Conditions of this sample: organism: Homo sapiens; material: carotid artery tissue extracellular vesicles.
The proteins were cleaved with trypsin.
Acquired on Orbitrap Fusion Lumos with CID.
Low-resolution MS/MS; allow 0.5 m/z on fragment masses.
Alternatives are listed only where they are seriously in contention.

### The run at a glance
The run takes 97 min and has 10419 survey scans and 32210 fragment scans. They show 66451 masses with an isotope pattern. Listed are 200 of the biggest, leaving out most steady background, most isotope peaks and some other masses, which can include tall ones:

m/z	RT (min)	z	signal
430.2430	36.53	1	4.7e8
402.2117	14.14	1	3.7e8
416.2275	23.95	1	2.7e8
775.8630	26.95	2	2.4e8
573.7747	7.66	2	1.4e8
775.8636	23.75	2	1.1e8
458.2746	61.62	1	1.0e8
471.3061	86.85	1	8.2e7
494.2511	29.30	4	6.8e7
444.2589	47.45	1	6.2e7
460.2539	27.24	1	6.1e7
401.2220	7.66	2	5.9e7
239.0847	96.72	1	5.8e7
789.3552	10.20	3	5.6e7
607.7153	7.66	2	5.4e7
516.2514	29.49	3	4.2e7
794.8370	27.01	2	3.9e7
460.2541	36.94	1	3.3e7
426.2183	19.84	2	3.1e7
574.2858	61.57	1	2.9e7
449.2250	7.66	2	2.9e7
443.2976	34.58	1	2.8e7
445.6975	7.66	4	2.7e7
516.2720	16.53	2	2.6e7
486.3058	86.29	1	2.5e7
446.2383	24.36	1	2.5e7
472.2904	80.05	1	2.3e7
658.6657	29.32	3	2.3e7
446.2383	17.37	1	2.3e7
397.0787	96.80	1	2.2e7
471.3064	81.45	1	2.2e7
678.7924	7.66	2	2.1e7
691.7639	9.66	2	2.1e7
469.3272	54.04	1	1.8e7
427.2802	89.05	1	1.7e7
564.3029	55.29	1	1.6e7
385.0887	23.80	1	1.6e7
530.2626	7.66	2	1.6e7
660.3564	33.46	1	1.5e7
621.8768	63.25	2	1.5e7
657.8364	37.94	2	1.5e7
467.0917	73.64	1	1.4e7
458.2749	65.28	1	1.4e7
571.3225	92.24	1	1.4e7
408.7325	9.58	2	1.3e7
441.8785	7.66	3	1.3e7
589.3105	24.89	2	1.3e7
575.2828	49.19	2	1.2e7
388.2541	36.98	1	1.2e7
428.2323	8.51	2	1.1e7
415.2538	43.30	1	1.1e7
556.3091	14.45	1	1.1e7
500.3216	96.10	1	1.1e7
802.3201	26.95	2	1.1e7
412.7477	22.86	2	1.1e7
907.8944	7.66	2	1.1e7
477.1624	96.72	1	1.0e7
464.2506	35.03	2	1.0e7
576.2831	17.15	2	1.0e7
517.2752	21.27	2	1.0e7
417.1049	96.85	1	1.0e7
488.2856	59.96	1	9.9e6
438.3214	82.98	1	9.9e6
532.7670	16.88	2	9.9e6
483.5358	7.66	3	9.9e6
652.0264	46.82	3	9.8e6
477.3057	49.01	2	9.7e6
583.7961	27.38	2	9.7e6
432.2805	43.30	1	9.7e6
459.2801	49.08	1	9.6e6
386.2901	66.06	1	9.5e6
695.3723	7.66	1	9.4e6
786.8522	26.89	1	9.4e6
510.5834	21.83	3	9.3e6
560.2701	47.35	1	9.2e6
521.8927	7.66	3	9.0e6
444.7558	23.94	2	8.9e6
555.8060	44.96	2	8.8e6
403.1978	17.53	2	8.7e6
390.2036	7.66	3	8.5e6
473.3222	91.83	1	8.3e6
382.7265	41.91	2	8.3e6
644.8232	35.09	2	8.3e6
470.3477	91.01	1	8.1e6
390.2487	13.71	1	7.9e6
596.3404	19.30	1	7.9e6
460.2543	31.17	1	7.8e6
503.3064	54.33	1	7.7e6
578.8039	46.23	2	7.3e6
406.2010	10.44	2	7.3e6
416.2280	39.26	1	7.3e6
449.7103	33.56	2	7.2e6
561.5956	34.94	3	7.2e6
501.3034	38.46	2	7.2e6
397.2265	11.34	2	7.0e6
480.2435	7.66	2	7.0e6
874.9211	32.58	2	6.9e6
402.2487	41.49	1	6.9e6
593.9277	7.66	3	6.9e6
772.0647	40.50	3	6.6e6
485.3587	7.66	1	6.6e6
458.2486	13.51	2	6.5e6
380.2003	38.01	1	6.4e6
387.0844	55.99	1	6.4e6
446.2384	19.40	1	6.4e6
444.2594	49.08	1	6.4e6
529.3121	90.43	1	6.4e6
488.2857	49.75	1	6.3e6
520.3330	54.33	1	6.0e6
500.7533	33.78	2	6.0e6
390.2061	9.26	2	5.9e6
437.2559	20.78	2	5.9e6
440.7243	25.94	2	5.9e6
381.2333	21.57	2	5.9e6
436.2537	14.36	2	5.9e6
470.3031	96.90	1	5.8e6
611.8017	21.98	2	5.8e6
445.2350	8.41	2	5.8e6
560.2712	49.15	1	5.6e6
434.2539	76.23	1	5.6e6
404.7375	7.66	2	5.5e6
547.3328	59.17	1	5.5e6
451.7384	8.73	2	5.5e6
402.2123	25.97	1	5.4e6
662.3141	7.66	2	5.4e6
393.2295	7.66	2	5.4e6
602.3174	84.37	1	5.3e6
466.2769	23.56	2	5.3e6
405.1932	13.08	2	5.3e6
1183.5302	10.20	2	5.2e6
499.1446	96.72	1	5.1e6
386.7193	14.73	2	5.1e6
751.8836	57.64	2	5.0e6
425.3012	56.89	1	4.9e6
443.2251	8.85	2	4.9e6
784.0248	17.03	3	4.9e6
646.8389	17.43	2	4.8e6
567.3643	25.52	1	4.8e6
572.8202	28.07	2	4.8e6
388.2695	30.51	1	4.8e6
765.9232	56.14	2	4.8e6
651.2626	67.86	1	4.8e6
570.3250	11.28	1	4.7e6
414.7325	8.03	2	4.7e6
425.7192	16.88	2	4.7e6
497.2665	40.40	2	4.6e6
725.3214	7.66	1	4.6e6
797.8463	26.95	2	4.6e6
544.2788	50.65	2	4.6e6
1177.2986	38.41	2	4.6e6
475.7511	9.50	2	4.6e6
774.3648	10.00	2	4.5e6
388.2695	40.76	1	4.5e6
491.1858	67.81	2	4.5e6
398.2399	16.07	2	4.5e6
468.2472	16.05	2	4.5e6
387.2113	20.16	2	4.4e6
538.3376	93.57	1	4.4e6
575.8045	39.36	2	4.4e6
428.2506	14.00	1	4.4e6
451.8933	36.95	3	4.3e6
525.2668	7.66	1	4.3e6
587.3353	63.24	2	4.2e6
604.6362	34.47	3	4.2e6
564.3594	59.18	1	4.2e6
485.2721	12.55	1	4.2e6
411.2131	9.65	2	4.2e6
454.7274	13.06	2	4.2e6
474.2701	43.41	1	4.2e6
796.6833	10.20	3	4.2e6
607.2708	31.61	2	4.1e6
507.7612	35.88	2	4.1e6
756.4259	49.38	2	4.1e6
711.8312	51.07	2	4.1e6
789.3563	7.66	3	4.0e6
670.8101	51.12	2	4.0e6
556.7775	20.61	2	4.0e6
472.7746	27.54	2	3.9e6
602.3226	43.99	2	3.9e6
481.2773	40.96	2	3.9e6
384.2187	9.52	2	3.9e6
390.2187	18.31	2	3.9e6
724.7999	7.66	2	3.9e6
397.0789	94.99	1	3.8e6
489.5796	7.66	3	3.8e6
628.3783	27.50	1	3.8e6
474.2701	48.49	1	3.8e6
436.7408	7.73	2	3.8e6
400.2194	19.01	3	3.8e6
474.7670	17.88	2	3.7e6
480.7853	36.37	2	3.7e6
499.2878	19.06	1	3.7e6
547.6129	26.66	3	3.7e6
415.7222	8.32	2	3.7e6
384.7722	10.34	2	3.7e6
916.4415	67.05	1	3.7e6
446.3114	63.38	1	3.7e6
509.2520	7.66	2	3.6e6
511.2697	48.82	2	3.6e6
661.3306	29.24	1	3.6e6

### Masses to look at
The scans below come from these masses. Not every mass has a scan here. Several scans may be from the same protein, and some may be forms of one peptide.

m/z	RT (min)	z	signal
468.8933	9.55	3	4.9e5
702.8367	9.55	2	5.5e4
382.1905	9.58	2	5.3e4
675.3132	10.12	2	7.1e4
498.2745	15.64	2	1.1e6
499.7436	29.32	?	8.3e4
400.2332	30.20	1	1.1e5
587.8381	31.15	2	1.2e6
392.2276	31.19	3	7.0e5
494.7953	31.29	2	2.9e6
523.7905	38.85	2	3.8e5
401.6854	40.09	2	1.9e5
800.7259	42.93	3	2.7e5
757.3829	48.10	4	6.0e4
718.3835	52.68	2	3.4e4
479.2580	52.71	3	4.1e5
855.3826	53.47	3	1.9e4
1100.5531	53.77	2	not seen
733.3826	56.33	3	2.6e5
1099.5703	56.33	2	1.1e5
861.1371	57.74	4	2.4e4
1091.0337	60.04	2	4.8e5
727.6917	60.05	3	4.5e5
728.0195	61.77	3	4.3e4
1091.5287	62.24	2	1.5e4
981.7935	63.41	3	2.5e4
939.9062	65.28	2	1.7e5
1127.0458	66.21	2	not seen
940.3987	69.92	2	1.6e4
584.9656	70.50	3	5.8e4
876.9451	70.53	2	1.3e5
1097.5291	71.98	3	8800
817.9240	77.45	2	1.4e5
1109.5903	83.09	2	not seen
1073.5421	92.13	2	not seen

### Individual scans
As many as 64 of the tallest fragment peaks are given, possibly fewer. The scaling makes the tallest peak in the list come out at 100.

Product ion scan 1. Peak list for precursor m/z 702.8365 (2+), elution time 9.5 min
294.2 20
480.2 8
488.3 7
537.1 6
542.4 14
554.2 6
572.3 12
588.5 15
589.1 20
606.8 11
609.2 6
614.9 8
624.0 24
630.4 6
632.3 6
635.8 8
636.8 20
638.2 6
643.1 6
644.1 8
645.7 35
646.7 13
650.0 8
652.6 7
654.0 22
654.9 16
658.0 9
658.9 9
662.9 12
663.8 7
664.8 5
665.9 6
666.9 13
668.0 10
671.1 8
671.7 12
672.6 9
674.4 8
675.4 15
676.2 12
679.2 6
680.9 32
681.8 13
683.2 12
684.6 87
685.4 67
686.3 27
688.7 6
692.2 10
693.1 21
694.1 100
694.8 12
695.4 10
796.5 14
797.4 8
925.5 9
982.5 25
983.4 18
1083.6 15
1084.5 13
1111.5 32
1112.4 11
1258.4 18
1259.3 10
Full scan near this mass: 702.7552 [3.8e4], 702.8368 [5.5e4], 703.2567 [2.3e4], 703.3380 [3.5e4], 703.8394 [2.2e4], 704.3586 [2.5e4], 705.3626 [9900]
First choice: GTYTGETSKGEFK
Reliability: 99%
Not ruled out: none
Fragment assignments: 294.2: y2 or a3; 542.4: y10^2+; 609.2: b6; 614.9: y11-H2O^2+; 624.0: y11^2+; 674.4: y12^2+; 694.1: precursor-H2O^2+; 695.4: y6; 796.5: y7; 925.5: y8 or b9; 982.5: y9 or b10; 1083.6: y10; 1111.5: b11; 1112.4: b11 isotope; 1258.4: b12; 1259.3: b12 isotope

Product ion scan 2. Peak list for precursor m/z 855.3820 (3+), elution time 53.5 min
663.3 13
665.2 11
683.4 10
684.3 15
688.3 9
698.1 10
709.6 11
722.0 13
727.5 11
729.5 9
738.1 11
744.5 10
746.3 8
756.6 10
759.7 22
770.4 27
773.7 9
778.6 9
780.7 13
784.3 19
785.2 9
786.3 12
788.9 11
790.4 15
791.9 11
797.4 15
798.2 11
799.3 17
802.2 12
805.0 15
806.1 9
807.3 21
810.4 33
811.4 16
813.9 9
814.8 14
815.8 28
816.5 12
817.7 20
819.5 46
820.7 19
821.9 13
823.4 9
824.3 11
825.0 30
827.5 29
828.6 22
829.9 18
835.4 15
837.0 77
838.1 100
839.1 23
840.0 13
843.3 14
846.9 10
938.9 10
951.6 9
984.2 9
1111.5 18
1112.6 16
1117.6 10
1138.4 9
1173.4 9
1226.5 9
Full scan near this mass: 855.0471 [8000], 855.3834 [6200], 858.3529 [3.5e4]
First choice: DSKDEDGKIVSYDWDFGDGATSR picked at isotope +1
Reliability: 60%
Not ruled out: none
Fragment assignments: 663.3: y7; 810.4: y8; 811.4: y8 isotope; 819.5: b14^2+; 1111.5: y10; 1226.5: y11

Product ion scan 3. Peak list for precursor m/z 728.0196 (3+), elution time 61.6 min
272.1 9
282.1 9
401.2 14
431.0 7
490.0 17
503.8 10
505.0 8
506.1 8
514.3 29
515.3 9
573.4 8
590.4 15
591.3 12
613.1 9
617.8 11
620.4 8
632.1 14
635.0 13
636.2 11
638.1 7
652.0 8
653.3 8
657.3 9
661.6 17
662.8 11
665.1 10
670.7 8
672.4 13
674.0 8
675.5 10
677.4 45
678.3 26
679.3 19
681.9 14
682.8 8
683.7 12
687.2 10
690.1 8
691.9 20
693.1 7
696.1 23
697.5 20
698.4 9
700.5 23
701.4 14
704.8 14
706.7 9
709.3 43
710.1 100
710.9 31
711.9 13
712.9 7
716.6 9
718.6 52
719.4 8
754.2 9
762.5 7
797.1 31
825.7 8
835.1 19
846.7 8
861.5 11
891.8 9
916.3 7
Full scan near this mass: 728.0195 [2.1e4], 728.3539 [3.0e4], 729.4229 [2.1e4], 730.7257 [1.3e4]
First choice: FNTNIN[Deamidated]GVSTDNGGLYIEPR
Reliability: 70%
Not ruled out: FN[Deamidated]TNINGVSTDNGGLYIEPR (confidence 5%); FNTN[Deamidated]INGVSTDNGGLYIEPR (confidence 5%)
Localization is not certain.
Fragment assignments (best match): 272.1: y2; 401.2: y3; 514.3: y4; 515.3: y4 isotope; 590.4: b5; 617.8: y11^2+; 661.6: y12^2+; 677.4: y5; 678.3: y5 isotope; 762.5: b7; 797.1: y15^2+; 835.1: b16^2+

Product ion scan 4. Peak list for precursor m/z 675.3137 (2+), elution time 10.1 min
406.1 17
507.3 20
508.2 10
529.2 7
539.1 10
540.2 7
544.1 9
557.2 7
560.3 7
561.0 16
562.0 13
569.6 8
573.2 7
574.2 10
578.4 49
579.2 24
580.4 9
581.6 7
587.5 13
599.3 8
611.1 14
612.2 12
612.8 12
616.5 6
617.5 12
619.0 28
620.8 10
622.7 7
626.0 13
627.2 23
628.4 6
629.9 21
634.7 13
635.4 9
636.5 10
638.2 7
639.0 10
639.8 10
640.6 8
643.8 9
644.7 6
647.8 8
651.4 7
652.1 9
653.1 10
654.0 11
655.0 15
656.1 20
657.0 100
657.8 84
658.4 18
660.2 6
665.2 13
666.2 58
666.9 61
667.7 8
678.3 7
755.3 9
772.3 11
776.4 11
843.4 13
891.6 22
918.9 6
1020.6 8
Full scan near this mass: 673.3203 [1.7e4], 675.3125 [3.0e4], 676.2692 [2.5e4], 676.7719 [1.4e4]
First choice: AGSNEDVVATDGSK
Reliability: 99%
Not ruled out: none
Fragment assignments: 406.1: y4; 507.3: y5; 557.2: b6-NH3; 560.3: y6-H2O; 574.2: b6; 578.4: y6; 579.2: y6 isotope; 639.8: y13^2+; 660.2: y7-NH3; 666.2: precursor-H2O^2+; 755.3: b8-NH3; 772.3: b8; 776.4: y8; 843.4: b9; 891.6: y9; 1020.6: y10

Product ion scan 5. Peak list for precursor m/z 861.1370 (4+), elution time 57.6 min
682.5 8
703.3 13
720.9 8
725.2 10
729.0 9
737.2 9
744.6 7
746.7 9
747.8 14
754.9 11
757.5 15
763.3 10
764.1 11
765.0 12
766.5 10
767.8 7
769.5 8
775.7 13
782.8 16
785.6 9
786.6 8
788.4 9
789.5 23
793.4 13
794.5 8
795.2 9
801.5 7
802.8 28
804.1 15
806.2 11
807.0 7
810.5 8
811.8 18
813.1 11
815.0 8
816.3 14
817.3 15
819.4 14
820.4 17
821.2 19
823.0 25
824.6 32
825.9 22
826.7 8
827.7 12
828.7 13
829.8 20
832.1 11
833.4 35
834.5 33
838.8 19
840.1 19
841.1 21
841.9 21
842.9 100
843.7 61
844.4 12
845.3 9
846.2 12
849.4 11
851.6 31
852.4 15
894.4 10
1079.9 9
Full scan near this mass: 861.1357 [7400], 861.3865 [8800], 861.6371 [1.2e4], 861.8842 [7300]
First choice: unknown

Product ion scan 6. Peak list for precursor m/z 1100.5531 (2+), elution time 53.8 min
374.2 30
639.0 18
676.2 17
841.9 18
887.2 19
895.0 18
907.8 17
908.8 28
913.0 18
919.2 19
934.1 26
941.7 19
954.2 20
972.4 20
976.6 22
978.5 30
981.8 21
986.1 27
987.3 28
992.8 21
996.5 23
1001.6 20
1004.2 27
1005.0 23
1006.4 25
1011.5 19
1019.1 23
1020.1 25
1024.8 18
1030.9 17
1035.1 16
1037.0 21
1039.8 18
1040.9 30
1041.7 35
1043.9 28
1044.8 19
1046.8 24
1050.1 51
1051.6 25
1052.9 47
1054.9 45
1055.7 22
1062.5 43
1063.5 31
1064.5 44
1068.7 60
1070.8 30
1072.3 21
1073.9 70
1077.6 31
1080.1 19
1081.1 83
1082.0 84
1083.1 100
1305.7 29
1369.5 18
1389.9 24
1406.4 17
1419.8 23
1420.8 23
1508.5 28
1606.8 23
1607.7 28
First choice: VPVAVQGEDTVQ[Deamidated]SLTQ[Deamidated]GDGVAK
Reliability: 40%
Not ruled out: none
Fragment assignments: 374.2: y4; 976.6: y10; 978.5: b10-H2O; 996.5: b10; 1077.6: b11-H2O; 1305.7: y13; 1606.8: y16; 1607.7: y16 isotope

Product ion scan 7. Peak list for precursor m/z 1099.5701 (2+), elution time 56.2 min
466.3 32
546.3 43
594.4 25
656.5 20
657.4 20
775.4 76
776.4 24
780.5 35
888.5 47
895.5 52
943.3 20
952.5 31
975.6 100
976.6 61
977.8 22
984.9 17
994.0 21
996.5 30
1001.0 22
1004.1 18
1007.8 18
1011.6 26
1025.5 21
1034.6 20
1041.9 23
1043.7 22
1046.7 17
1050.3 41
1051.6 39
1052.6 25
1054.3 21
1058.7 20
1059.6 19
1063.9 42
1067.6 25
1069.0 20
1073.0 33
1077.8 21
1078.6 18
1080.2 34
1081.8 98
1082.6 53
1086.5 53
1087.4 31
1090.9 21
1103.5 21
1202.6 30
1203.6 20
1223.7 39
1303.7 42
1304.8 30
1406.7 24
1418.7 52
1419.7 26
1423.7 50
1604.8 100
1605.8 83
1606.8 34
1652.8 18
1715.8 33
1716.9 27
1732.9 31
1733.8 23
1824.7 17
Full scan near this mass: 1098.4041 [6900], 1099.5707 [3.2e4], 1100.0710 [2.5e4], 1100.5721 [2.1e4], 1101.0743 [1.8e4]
First choice: VPVAVQGEDTVQSLTQGDGVAK
Reliability: 99%
Not ruled out: none
Fragment assignments: 466.3: b5; 546.3: y6; 594.4: b6; 775.4: y8; 776.4: y8 isotope; 780.5: b8; 888.5: y9; 895.5: b9; 975.6: y10; 976.6: y10 isotope; 996.5: b10; 1050.3: y21^2+; 1067.6: a11; 1090.9: precursor-H2O^2+; 1103.5: y11; 1202.6: y12; 1203.6: y12 isotope; 1223.7: b12; 1303.7: y13; 1304.8: y13 isotope; 1406.7: b14-NH3; 1418.7: y14; 1419.7: y14 isotope; 1423.7: b14; 1604.8: y16; 1605.8: y16 isotope; 1652.8: b16; 1732.9: y17; 1733.8: y17 isotope

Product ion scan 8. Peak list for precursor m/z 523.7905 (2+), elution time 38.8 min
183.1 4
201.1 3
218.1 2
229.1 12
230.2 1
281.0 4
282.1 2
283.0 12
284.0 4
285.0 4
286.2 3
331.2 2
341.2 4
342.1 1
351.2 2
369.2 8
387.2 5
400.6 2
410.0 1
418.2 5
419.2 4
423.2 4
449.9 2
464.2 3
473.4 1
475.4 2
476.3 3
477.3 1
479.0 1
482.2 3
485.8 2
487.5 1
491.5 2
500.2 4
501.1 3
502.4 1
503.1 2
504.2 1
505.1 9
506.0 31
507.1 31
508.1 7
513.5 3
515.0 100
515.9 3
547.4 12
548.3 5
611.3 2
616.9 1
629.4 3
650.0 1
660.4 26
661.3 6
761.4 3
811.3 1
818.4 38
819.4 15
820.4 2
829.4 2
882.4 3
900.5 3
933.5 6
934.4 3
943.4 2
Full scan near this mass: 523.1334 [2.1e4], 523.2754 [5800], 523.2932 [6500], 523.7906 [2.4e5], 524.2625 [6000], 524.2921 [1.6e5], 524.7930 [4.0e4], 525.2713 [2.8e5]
First choice: LDGTLESLAK
Reliability: 99%
Not ruled out: none
Fragment assignments: 218.1: y2; 229.1: b2; 331.2: y3; 369.2: b4-H2O; 387.2: b4; 418.2: y4; 482.2: b5-H2O; 500.2: b5; 515.0: precursor-H2O^2+; 547.4: y5; 548.3: y5 isotope; 611.3: b6-H2O; 629.4: b6; 660.4: y6; 661.3: y6 isotope; 761.4: y7; 818.4: y8; 819.4: y8 isotope; 829.4: b8; 882.4: b9-H2O; 900.5: b9; 933.5: y9; 934.4: y9 isotope

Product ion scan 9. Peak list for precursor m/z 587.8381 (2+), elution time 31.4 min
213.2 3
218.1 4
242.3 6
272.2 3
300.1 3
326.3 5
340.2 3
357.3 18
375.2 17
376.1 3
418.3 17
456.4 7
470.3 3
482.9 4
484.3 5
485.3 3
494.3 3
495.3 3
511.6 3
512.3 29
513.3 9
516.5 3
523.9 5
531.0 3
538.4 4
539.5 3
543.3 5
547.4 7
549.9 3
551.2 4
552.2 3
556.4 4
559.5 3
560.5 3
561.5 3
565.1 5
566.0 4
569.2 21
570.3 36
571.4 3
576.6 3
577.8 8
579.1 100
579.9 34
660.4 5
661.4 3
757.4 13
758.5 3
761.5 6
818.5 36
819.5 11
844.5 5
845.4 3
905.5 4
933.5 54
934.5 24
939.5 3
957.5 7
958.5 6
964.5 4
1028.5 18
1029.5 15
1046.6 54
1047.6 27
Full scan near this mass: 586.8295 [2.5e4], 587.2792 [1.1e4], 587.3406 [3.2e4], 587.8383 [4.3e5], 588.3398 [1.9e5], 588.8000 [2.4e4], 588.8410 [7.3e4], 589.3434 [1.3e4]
Against scan 8, the neutral mass is about 128.10 Da heavier. Shared peaks include scan 8's y2, y4, y5, y6, y7, y8 and y9. Shifted by that mass: that scan's b2 to 357.3 (b3 here), b6 to 757.4 (b7 here), b8 to 957.5 (b9 here), b9 to 1028.5 (b10 here).
First choice: KLDGTLESLAK
Reliability: 99%
Not ruled out: none
Fragment assignments: 218.1: y2; 242.3: b2; 340.2: b3-NH3; 357.3: b3; 418.3: y4; 547.4: y5; 579.1: precursor-H2O^2+; 660.4: y6; 757.4: b7; 758.5: b7 isotope; 761.5: y7; 818.5: y8; 819.5: y8 isotope; 844.5: b8; 845.4: b8 isotope; 933.5: y9; 934.5: y9 isotope; 939.5: b9-H2O; 957.5: b9; 1028.5: b10; 1046.6: y10; 1047.6: y10 isotope

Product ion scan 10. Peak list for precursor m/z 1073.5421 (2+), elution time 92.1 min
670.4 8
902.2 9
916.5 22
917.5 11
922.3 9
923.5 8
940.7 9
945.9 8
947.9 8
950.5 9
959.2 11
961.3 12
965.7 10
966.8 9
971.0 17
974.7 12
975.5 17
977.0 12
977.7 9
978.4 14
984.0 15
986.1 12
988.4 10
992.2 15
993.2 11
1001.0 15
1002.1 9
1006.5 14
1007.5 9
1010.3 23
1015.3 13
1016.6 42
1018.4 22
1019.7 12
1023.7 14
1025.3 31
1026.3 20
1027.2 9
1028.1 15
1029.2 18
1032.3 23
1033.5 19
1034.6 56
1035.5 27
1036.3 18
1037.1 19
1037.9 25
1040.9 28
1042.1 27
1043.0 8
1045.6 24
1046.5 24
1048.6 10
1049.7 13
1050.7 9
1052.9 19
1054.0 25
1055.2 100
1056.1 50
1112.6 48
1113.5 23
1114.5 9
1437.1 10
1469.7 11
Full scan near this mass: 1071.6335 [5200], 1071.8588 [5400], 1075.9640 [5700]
First choice: DVYVVTDQ[Deamidated]IPVFVTM[Oxidation]FQK
Reliability: 50%
Not ruled out: none
Fragment assignments: 670.4: y5; 916.5: y7; 917.5: y7 isotope; 1034.6: b9; 1035.5: b9 isotope; 1112.6: y9; 1469.7: y12

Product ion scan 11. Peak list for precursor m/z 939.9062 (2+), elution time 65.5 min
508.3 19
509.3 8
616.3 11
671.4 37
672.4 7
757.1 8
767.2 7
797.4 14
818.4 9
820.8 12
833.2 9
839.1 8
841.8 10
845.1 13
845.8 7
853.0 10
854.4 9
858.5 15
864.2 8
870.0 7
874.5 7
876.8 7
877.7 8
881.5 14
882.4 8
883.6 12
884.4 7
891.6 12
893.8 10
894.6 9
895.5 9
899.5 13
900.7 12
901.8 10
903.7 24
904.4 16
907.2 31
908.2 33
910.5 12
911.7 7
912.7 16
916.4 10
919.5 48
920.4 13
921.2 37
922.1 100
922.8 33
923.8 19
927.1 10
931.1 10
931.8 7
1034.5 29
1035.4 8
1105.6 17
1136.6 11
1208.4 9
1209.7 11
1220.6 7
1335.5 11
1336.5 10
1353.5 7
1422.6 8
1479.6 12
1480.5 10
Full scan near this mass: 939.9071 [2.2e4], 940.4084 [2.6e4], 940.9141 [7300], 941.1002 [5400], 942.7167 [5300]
First choice: GDLNGSDDADTFYFDVK
Reliability: 99%
Not ruled out: none
Fragment assignments: 508.3: y4; 509.3: y4 isotope; 671.4: y5; 672.4: y5 isotope; 757.1: b8-NH3; 797.4: y14^2+; 818.4: y6; 919.5: y7; 920.4: y7 isotope; 931.1: precursor-H2O^2+; 1034.5: y8; 1035.4: y8 isotope; 1105.6: y9; 1208.4: b12; 1220.6: y10; 1335.5: y11; 1336.5: y11 isotope; 1353.5: b13-H2O; 1422.6: y12; 1479.6: y13; 1480.5: y13 isotope

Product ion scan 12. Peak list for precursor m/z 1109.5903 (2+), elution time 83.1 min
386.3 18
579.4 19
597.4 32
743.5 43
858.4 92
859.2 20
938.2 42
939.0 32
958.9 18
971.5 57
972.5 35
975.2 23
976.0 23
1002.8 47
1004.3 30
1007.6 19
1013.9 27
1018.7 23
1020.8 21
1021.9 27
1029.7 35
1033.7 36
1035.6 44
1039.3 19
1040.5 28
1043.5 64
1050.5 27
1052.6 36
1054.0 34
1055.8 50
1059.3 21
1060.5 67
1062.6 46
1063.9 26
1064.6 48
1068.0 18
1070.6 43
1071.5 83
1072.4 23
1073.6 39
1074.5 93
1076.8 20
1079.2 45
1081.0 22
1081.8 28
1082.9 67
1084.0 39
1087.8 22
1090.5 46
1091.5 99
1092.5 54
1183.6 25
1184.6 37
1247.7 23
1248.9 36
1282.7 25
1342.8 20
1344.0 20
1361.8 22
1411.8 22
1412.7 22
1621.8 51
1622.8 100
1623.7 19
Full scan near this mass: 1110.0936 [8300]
First choice: TLEGPVPLEVIVIDQNDNRP
Reliability: 99%
Not ruled out: none
Fragment assignments: 386.3: y3; 579.4: b6-H2O; 597.4: b6; 743.5: y6; 858.4: y7; 859.2: y7 isotope; 938.2: y17^2+; 971.5: y8; 972.5: y8 isotope; 1002.8: y18^2+; 1007.6: a10; 1035.6: b10; 1059.3: y19^2+; 1070.6: y9; 1183.6: y10; 1247.7: b12; 1282.7: y11; 1342.8: b13-H2O; 1344.0: b13-H2O isotope; 1411.8: y12; 1412.7: y12 isotope; 1621.8: y14

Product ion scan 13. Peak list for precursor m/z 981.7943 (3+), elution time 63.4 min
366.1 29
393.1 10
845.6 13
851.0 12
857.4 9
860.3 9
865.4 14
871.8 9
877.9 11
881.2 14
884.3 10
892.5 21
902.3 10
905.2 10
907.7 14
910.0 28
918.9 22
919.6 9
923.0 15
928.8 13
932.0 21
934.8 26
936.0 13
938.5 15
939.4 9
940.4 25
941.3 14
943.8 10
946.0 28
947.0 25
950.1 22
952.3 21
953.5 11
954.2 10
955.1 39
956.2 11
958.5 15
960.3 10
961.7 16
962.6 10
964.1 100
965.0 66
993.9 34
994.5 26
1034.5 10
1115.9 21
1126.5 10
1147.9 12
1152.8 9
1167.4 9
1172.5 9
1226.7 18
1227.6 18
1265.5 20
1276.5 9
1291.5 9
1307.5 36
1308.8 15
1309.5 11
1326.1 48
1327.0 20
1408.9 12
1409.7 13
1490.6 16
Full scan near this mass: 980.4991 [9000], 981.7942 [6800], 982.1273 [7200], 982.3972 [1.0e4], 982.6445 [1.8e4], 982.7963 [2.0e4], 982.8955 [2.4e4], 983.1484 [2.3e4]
First choice: unidentified

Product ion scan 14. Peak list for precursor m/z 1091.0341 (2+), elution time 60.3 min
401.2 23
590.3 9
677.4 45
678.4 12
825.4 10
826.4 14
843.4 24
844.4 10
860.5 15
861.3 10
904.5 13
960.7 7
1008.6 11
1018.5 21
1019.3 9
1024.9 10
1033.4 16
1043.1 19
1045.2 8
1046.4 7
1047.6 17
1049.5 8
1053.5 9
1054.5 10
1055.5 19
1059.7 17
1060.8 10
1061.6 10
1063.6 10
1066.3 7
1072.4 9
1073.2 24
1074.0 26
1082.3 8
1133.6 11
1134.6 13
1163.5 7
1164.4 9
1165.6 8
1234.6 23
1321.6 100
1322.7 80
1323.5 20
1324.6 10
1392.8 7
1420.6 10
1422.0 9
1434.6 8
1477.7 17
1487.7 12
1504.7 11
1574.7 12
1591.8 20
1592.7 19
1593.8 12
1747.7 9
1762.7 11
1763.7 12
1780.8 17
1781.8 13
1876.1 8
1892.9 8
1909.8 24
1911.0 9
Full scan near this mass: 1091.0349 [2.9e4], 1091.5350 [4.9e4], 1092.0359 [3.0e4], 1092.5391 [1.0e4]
First choice: FNTNINGVSTDNGGLYIEPR
Reliability: 99%
Not ruled out: none
Fragment assignments: 401.2: y3; 590.3: b5; 677.4: y5; 678.4: y5 isotope; 843.4: b8-NH3; 844.4: b8-NH3 isotope; 860.5: b8; 861.3: b8 isotope; 904.5: y8; 960.7: y18^2+; 1008.6: y19-H2O^2+; 1018.5: y9; 1019.3: y9 isotope; 1082.3: precursor-H2O^2+; 1133.6: y10; 1163.5: b11; 1234.6: y11; 1321.6: y12; 1322.7: y12 isotope; 1420.6: y13; 1477.7: y14; 1487.7: b15-NH3; 1504.7: b15; 1574.7: y15-NH3; 1591.8: y15; 1592.7: y15 isotope; 1780.8: b17; 1781.8: b17 isotope; 1892.9: b18-NH3; 1909.8: b18; 1911.0: b18 isotope

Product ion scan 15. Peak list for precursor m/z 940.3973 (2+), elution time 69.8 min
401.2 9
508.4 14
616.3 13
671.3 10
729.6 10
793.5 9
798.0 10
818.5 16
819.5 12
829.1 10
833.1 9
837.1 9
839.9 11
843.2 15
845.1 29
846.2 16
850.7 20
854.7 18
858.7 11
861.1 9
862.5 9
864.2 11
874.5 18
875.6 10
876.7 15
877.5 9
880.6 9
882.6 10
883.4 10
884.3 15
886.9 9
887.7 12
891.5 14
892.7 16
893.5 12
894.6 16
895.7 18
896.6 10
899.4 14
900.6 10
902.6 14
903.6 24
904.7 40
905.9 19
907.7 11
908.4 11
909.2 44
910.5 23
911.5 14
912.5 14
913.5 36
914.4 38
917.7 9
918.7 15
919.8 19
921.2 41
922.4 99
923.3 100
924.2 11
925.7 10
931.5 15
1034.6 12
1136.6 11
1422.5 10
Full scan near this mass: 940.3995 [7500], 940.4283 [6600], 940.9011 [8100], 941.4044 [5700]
Against scan 11, this peptide measures about 0.98 Da heavier. The peaks in common include that scan's y4, y5, y6, y7 and y8.
First choice: GDLN[Deamidated]GSDDADTFYFDVK
Reliability: 98%
Not ruled out: none
Fragment assignments: 401.2: b4; 508.4: y4; 671.3: y5; 798.0: y14^2+; 818.5: y6; 854.7: y15^2+; 902.6: y7-NH3; 919.8: y7; 931.5: precursor-H2O^2+; 1034.6: y8

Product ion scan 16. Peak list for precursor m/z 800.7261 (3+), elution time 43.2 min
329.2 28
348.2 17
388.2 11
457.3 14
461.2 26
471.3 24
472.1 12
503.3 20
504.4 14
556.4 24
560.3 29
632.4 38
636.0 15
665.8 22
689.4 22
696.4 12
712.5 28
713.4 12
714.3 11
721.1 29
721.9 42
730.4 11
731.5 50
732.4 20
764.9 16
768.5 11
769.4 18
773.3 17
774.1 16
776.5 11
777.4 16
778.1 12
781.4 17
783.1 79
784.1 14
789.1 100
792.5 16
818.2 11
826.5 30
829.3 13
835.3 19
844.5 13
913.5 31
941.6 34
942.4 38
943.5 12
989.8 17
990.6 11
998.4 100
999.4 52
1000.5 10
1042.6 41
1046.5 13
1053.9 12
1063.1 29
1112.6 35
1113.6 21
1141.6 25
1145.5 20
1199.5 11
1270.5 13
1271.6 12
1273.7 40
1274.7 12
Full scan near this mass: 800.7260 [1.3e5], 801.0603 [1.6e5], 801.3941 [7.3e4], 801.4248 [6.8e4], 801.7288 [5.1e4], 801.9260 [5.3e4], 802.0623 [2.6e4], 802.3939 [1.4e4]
First choice: EM[Oxidation]EPNDDIKEANGPIVEGVTVK
Reliability: 90%
Not ruled out: none
Fragment assignments: 329.2: y3-H2O; 471.3: y9^2+; 503.3: y5; 632.4: y6; 721.1: y14^2+; 730.4: b13^2+; 731.5: y7; 732.4: y7 isotope; 777.4: y15^2+; 829.3: b7-H2O; 835.3: b15^2+ or y16^2+; 844.5: y8; 941.6: y9; 942.4: b8-H2O; 943.5: b8-H2O isotope; 998.4: y19^2+; 1112.6: y11; 1113.6: y11 isotope; 1199.5: b10-H2O; 1270.5: b11-H2O; 1271.6: b11-H2O isotope

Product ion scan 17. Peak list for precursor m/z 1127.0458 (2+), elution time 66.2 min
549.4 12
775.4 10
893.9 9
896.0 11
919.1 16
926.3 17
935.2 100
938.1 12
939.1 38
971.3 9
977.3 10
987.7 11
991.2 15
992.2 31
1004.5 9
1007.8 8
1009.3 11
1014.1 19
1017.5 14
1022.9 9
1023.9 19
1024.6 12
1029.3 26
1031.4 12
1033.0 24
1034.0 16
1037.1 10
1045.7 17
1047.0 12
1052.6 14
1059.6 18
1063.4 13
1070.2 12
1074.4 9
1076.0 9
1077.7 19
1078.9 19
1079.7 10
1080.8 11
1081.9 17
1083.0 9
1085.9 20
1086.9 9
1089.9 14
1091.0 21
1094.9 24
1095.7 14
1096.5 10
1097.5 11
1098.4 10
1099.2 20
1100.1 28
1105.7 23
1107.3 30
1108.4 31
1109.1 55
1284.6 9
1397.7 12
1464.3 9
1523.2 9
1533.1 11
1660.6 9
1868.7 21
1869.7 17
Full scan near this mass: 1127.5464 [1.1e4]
First choice: ATVIPNFNTTM[Oxidation]QGSLLGDDSR
Reliability: 90%
Not ruled out: none
Fragment assignments: 549.4: y5; 775.4: y7; 919.1: y9; 935.2: y17^2+; 1029.3: y10-H2O; 1059.6: b10; 1868.7: y17; 1869.7: y17 isotope

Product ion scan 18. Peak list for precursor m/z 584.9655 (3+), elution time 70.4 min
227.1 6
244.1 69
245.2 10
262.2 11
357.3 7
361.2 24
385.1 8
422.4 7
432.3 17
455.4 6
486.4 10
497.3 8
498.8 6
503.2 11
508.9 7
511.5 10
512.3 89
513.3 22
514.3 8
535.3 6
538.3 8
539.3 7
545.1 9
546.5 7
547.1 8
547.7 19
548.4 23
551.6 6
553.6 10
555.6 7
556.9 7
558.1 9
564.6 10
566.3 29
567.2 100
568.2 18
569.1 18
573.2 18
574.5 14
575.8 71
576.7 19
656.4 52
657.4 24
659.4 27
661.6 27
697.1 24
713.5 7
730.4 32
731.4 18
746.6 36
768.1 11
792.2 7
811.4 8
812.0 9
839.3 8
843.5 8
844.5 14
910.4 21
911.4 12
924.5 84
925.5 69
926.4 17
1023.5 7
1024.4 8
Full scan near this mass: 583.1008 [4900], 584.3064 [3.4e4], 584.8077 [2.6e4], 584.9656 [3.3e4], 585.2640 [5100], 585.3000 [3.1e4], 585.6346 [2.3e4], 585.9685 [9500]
First choice: FASFEAQ[Deamidated]GALANIAVDK
Reliability: 95%
Not ruled out: none
Fragment assignments: 262.2: y2; 361.2: y3; 422.4: y8^2+; 432.3: y4; 486.4: y10^2+; 503.2: b10-H2O^2+; 512.3: b10^2+; 545.1: y5; 547.7: b11^2+; 659.4: y6; 661.6: b13^2+; 697.1: b14^2+; 713.5: y7-NH3; 730.4: y7; 731.4: y7 isotope; 746.6: b15^2+; 768.1: y15^2+; 839.3: b8; 843.5: y8; 910.4: b9; 911.4: b9 isotope; 1023.5: b10

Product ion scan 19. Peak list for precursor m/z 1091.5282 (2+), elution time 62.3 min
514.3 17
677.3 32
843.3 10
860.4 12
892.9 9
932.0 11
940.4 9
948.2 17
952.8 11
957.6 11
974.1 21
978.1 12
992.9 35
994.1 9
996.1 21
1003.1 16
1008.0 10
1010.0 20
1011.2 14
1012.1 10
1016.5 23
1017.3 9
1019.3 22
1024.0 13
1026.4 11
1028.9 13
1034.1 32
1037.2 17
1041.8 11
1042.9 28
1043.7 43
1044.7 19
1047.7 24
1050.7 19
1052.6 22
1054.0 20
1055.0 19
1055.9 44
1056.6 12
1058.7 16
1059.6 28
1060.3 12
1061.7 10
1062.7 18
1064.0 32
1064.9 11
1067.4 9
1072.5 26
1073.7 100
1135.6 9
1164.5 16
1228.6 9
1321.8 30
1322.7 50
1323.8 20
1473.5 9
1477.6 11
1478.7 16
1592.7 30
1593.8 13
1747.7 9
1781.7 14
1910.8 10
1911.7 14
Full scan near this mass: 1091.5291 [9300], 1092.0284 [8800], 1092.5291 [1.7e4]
First choice: FNTNINGVSTDN[Deamidated]GGLYIEPR
Reliability: 65%
Not ruled out: none
Fragment assignments: 514.3: y4; 677.3: y5; 843.3: b8-NH3; 860.4: b8; 1019.3: y9; 1322.7: y12; 1323.8: y12 isotope; 1478.7: y14; 1592.7: y15; 1593.8: y15 isotope; 1781.7: b17; 1910.8: b18; 1911.7: b18 isotope

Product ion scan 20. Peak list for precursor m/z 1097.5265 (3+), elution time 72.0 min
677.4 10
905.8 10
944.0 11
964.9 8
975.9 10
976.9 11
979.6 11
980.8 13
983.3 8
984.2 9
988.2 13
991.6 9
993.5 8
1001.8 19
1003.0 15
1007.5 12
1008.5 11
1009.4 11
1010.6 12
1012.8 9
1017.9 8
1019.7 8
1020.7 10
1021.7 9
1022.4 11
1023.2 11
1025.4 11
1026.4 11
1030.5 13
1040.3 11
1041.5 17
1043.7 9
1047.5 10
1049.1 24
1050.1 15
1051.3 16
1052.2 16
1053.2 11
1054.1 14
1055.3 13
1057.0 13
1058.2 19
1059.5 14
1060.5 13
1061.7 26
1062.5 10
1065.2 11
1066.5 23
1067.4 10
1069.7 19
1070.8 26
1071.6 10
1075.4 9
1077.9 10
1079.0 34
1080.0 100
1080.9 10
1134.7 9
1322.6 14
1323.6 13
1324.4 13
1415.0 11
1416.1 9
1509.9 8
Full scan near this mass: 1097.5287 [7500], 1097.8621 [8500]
First choice: IFNSPEEYKFNTNINGVSTDN[Deamidated]GGLYIEPR picked at isotope +1
Reliability: 25%
Not ruled out: IFNSPEEYKFNTNIN[Deamidated]GVSTDN[Deamidated]GGLYIEPR (confidence 10%)
Fragment assignments (best match): 677.4: y5; 1017.9: y19^2+; 1079.0: b19^2+; 1134.7: y10; 1322.6: y12; 1323.6: y12 isotope; 1509.9: b27^2+

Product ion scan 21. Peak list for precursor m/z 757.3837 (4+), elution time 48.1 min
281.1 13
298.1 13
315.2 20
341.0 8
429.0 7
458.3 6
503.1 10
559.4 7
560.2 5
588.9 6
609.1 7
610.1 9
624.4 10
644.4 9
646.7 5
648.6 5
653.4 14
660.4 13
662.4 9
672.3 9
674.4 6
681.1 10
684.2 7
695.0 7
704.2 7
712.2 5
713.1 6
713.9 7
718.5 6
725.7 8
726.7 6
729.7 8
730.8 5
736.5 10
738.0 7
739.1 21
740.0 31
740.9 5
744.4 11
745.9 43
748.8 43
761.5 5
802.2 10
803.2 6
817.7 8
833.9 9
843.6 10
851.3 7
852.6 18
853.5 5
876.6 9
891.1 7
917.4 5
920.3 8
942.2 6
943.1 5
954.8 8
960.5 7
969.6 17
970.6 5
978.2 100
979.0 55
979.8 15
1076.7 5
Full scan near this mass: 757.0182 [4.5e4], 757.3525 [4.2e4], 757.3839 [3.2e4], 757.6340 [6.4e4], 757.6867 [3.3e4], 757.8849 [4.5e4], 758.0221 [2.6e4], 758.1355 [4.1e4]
First choice: VTDDKGATATESFTIEIKNEDTTTPITK
Reliability: 99%
Not ruled out: none
Fragment assignments: 298.1: b3-H2O; 458.3: y4; 588.9: b12^2+; 624.4: y11^2+; 660.4: y6; 662.4: b13^2+; 681.1: y12^2+; 713.1: b14^2+; 744.4: y7-NH3; 761.5: y7; 802.2: y14^2+; 833.9: b16^2+; 843.6: y15-H2O^2+; 852.6: y15^2+; 876.6: y8; 969.6: y17^2+

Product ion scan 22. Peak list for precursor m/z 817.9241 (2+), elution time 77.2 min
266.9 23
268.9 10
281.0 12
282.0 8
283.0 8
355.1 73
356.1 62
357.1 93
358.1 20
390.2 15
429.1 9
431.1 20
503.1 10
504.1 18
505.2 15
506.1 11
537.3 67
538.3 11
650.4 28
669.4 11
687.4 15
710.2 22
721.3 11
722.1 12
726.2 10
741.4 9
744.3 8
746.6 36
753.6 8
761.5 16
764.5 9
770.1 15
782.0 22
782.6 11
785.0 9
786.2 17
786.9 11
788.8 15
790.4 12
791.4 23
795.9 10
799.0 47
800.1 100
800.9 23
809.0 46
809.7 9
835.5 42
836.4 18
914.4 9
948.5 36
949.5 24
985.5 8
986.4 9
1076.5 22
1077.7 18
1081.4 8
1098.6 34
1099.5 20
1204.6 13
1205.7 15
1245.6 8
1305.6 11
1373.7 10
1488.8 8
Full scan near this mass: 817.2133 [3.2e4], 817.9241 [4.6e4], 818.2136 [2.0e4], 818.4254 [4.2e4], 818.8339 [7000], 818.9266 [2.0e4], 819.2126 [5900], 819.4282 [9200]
First choice: SELTQQLNALFQDK
Reliability: 99%
Not ruled out: none
Fragment assignments: 390.2: y3; 431.1: b4; 537.3: y4; 538.3: y4 isotope; 650.4: y5; 687.4: b6; 721.3: y6; 809.0: precursor-H2O^2+; 835.5: y7; 836.4: y7 isotope; 914.4: b8; 948.5: y8; 949.5: y8 isotope; 985.5: b9; 1076.5: y9; 1077.7: y9 isotope; 1098.6: b10; 1099.5: b10 isotope; 1204.6: y10; 1245.6: b11; 1305.6: y11; 1373.7: b12; 1488.8: b13

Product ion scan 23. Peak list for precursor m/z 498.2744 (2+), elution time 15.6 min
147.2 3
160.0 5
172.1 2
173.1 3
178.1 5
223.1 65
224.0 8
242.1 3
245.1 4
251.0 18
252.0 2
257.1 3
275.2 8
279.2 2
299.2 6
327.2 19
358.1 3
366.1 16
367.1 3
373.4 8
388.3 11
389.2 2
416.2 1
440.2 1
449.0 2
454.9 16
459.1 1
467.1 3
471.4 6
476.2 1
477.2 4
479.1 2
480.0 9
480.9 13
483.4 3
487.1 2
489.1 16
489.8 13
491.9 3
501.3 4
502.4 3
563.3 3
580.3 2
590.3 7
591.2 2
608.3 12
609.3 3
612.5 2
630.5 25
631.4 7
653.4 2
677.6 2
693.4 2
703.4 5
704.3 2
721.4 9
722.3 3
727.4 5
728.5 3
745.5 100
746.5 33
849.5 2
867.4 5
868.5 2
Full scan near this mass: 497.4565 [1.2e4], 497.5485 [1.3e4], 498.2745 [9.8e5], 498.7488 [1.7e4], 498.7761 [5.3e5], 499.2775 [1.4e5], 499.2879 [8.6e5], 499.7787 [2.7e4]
First choice: SYDEIIKK
Reliability: 99%
Not ruled out: none
Fragment assignments: 147.2: y1; 223.1: a2; 251.0: b2; 257.1: y2-H2O; 275.2: y2; 366.1: b3; 367.1: b3 isotope; 373.4: y6^2+; 388.3: y3; 389.2: y3 isotope; 454.9: y7^2+; 477.2: b4-H2O; 483.4: y4-H2O; 489.1: precursor-H2O^2+; 501.3: y4; 580.3: a5; 590.3: b5-H2O; 591.2: b5-H2O isotope; 608.3: b5; 609.3: b5 isotope; 630.5: y5; 631.4: y5 isotope; 703.4: b6-H2O; 704.3: b6-H2O isotope; 721.4: b6; 722.3: b6 isotope; 727.4: y6-H2O; 745.5: y6; 746.5: y6 isotope; 849.5: b7

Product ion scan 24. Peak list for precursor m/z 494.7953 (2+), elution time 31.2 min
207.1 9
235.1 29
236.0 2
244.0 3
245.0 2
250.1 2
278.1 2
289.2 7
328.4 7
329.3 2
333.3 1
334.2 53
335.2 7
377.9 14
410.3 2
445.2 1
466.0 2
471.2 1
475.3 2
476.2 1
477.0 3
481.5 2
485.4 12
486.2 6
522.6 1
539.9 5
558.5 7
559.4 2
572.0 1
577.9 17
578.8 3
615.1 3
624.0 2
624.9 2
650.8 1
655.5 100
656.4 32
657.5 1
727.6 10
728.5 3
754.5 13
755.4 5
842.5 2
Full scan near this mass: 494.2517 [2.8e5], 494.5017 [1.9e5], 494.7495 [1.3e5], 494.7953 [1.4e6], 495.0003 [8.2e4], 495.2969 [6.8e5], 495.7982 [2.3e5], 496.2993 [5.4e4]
First choice: AYVPIAQVK
Reliability: 99%
Not ruled out: none
Fragment assignments: 207.1: a2; 235.1: b2; 328.4: y6^2+; 334.2: b3; 377.9: y7^2+; 558.5: y5; 559.4: y5 isotope; 655.5: y6; 656.4: y6 isotope; 754.5: y7; 755.4: y7 isotope; 842.5: b8

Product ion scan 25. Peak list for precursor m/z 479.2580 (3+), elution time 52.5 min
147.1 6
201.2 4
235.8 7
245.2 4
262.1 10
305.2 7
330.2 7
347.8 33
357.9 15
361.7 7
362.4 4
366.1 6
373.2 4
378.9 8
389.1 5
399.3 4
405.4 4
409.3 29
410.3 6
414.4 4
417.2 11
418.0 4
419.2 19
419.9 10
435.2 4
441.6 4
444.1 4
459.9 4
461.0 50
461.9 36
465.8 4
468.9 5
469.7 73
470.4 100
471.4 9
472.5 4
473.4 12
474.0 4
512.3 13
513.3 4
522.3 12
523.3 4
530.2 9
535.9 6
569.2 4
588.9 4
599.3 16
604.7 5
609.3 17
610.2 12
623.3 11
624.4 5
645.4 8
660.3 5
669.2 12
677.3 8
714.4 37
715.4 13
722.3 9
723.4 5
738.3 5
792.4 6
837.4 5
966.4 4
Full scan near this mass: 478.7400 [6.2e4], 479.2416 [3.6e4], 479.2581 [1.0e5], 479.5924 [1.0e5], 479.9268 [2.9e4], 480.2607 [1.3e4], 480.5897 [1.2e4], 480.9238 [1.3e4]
First choice: VEHWGLDEPLLK
Reliability: 99%
Not ruled out: none
Fragment assignments: 147.1: y1; 201.2: a2; 357.9: y6^2+; 361.7: b6^2+; 366.1: b3; 373.2: y3; 414.4: y7^2+; 419.2: b7^2+; 470.4: y4; 471.4: y4 isotope; 473.4: precursor-H2O^3+; 535.9: y9^2+; 588.9: b10^2+; 599.3: y5; 609.3: b5; 645.4: b11^2+; 669.2: y11^2+; 714.4: y6; 715.4: y6 isotope; 722.3: b6; 723.4: b6 isotope; 837.4: b7; 966.4: b8

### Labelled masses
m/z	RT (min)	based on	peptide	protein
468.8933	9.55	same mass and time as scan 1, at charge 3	GTYTGETSKGEFK	colG
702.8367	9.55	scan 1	GTYTGETSKGEFK	colG
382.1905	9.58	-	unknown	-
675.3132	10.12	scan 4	AGSNEDVVATDGSK	Phage capsid protein (A0A4U9RDN9)
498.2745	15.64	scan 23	SYDEIIKK	colG
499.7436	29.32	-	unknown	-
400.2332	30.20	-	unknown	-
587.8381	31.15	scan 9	KLDGTLESLAK	colG
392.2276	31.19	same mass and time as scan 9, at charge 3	KLDGTLESLAK	colG
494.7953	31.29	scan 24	AYVPIAQVK	GPNMB
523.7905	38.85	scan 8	LDGTLESLAK	colG
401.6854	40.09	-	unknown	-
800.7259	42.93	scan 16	EM[Oxidation]EPNDDIKEANGPIVEGVTVK	colG
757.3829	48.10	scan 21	VTDDKGATATESFTIEIKNEDTTTPITK	colG
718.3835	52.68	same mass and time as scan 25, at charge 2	VEHWGLDEPLLK	HLA-DRA (or a close relative)
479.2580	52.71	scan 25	VEHWGLDEPLLK	HLA-DRA (or a close relative)
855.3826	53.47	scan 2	DSKDEDGKIVSYDWDFGDGATSR picked at isotope +1 (uncertain)	colG, if the peptide is right
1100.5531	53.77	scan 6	VPVAVQGEDTVQ[Deamidated]SLTQ[Deamidated]GDGVAK (only a guess)	C3, if the peptide is right
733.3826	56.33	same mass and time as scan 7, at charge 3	VPVAVQGEDTVQSLTQGDGVAK	C3
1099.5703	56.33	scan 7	VPVAVQGEDTVQSLTQGDGVAK	C3
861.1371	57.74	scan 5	unknown	-
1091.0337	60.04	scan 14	FNTNINGVSTDNGGLYIEPR	colG
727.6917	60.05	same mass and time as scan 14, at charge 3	FNTNINGVSTDNGGLYIEPR	colG
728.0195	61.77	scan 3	FNTNIN[Deamidated]GVSTDNGGLYIEPR (site uncertain)	colG
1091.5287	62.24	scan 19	FNTNINGVSTDN[Deamidated]GGLYIEPR (uncertain)	colG, if the peptide is right
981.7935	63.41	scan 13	unknown	-
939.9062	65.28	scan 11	GDLNGSDDADTFYFDVK	colG
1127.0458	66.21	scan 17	ATVIPNFNTTM[Oxidation]QGSLLGDDSR	colG
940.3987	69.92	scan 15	GDLN[Deamidated]GSDDADTFYFDVK	colG
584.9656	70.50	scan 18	FASFEAQ[Deamidated]GALANIAVDK	HLA-DRA
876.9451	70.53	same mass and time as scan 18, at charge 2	FASFEAQ[Deamidated]GALANIAVDK	HLA-DRA
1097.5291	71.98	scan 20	IFNSPEEYKFNTNINGVSTDN[Deamidated]GGLYIEPR picked at isotope +1 (only a guess)	colG, if the peptide is right
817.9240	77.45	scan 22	SELTQQLNALFQDK	APOA4
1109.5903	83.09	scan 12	TLEGPVPLEVIVIDQNDNRP	CDH13
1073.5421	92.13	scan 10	DVYVVTDQ[Deamidated]IPVFVTM[Oxidation]FQK (only a guess)	GPNMB, if the peptide is right

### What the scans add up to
- Scans 1, 3, 8, 9, 11, 14, 15, 16, 17, 21 and 23: 9 peptides of Collagenase ColG (colG, Q9X721, Hathewaya histolytica). These scans cover residues 481-500, 639-646, 722-734, 742-752, 862-928 and 1019-1039 of its 1118 residues. Scans 2, 19 and 20 may belong here too.
- Scans 18 and 25: 2 peptides of HLA class II histocompatibility antigen, DR alpha chain (HLA-DRA, P01903). These scans cover residues 76-92 and 190-201 of its 254 residues. 1 of the peptides could also come from a close relative.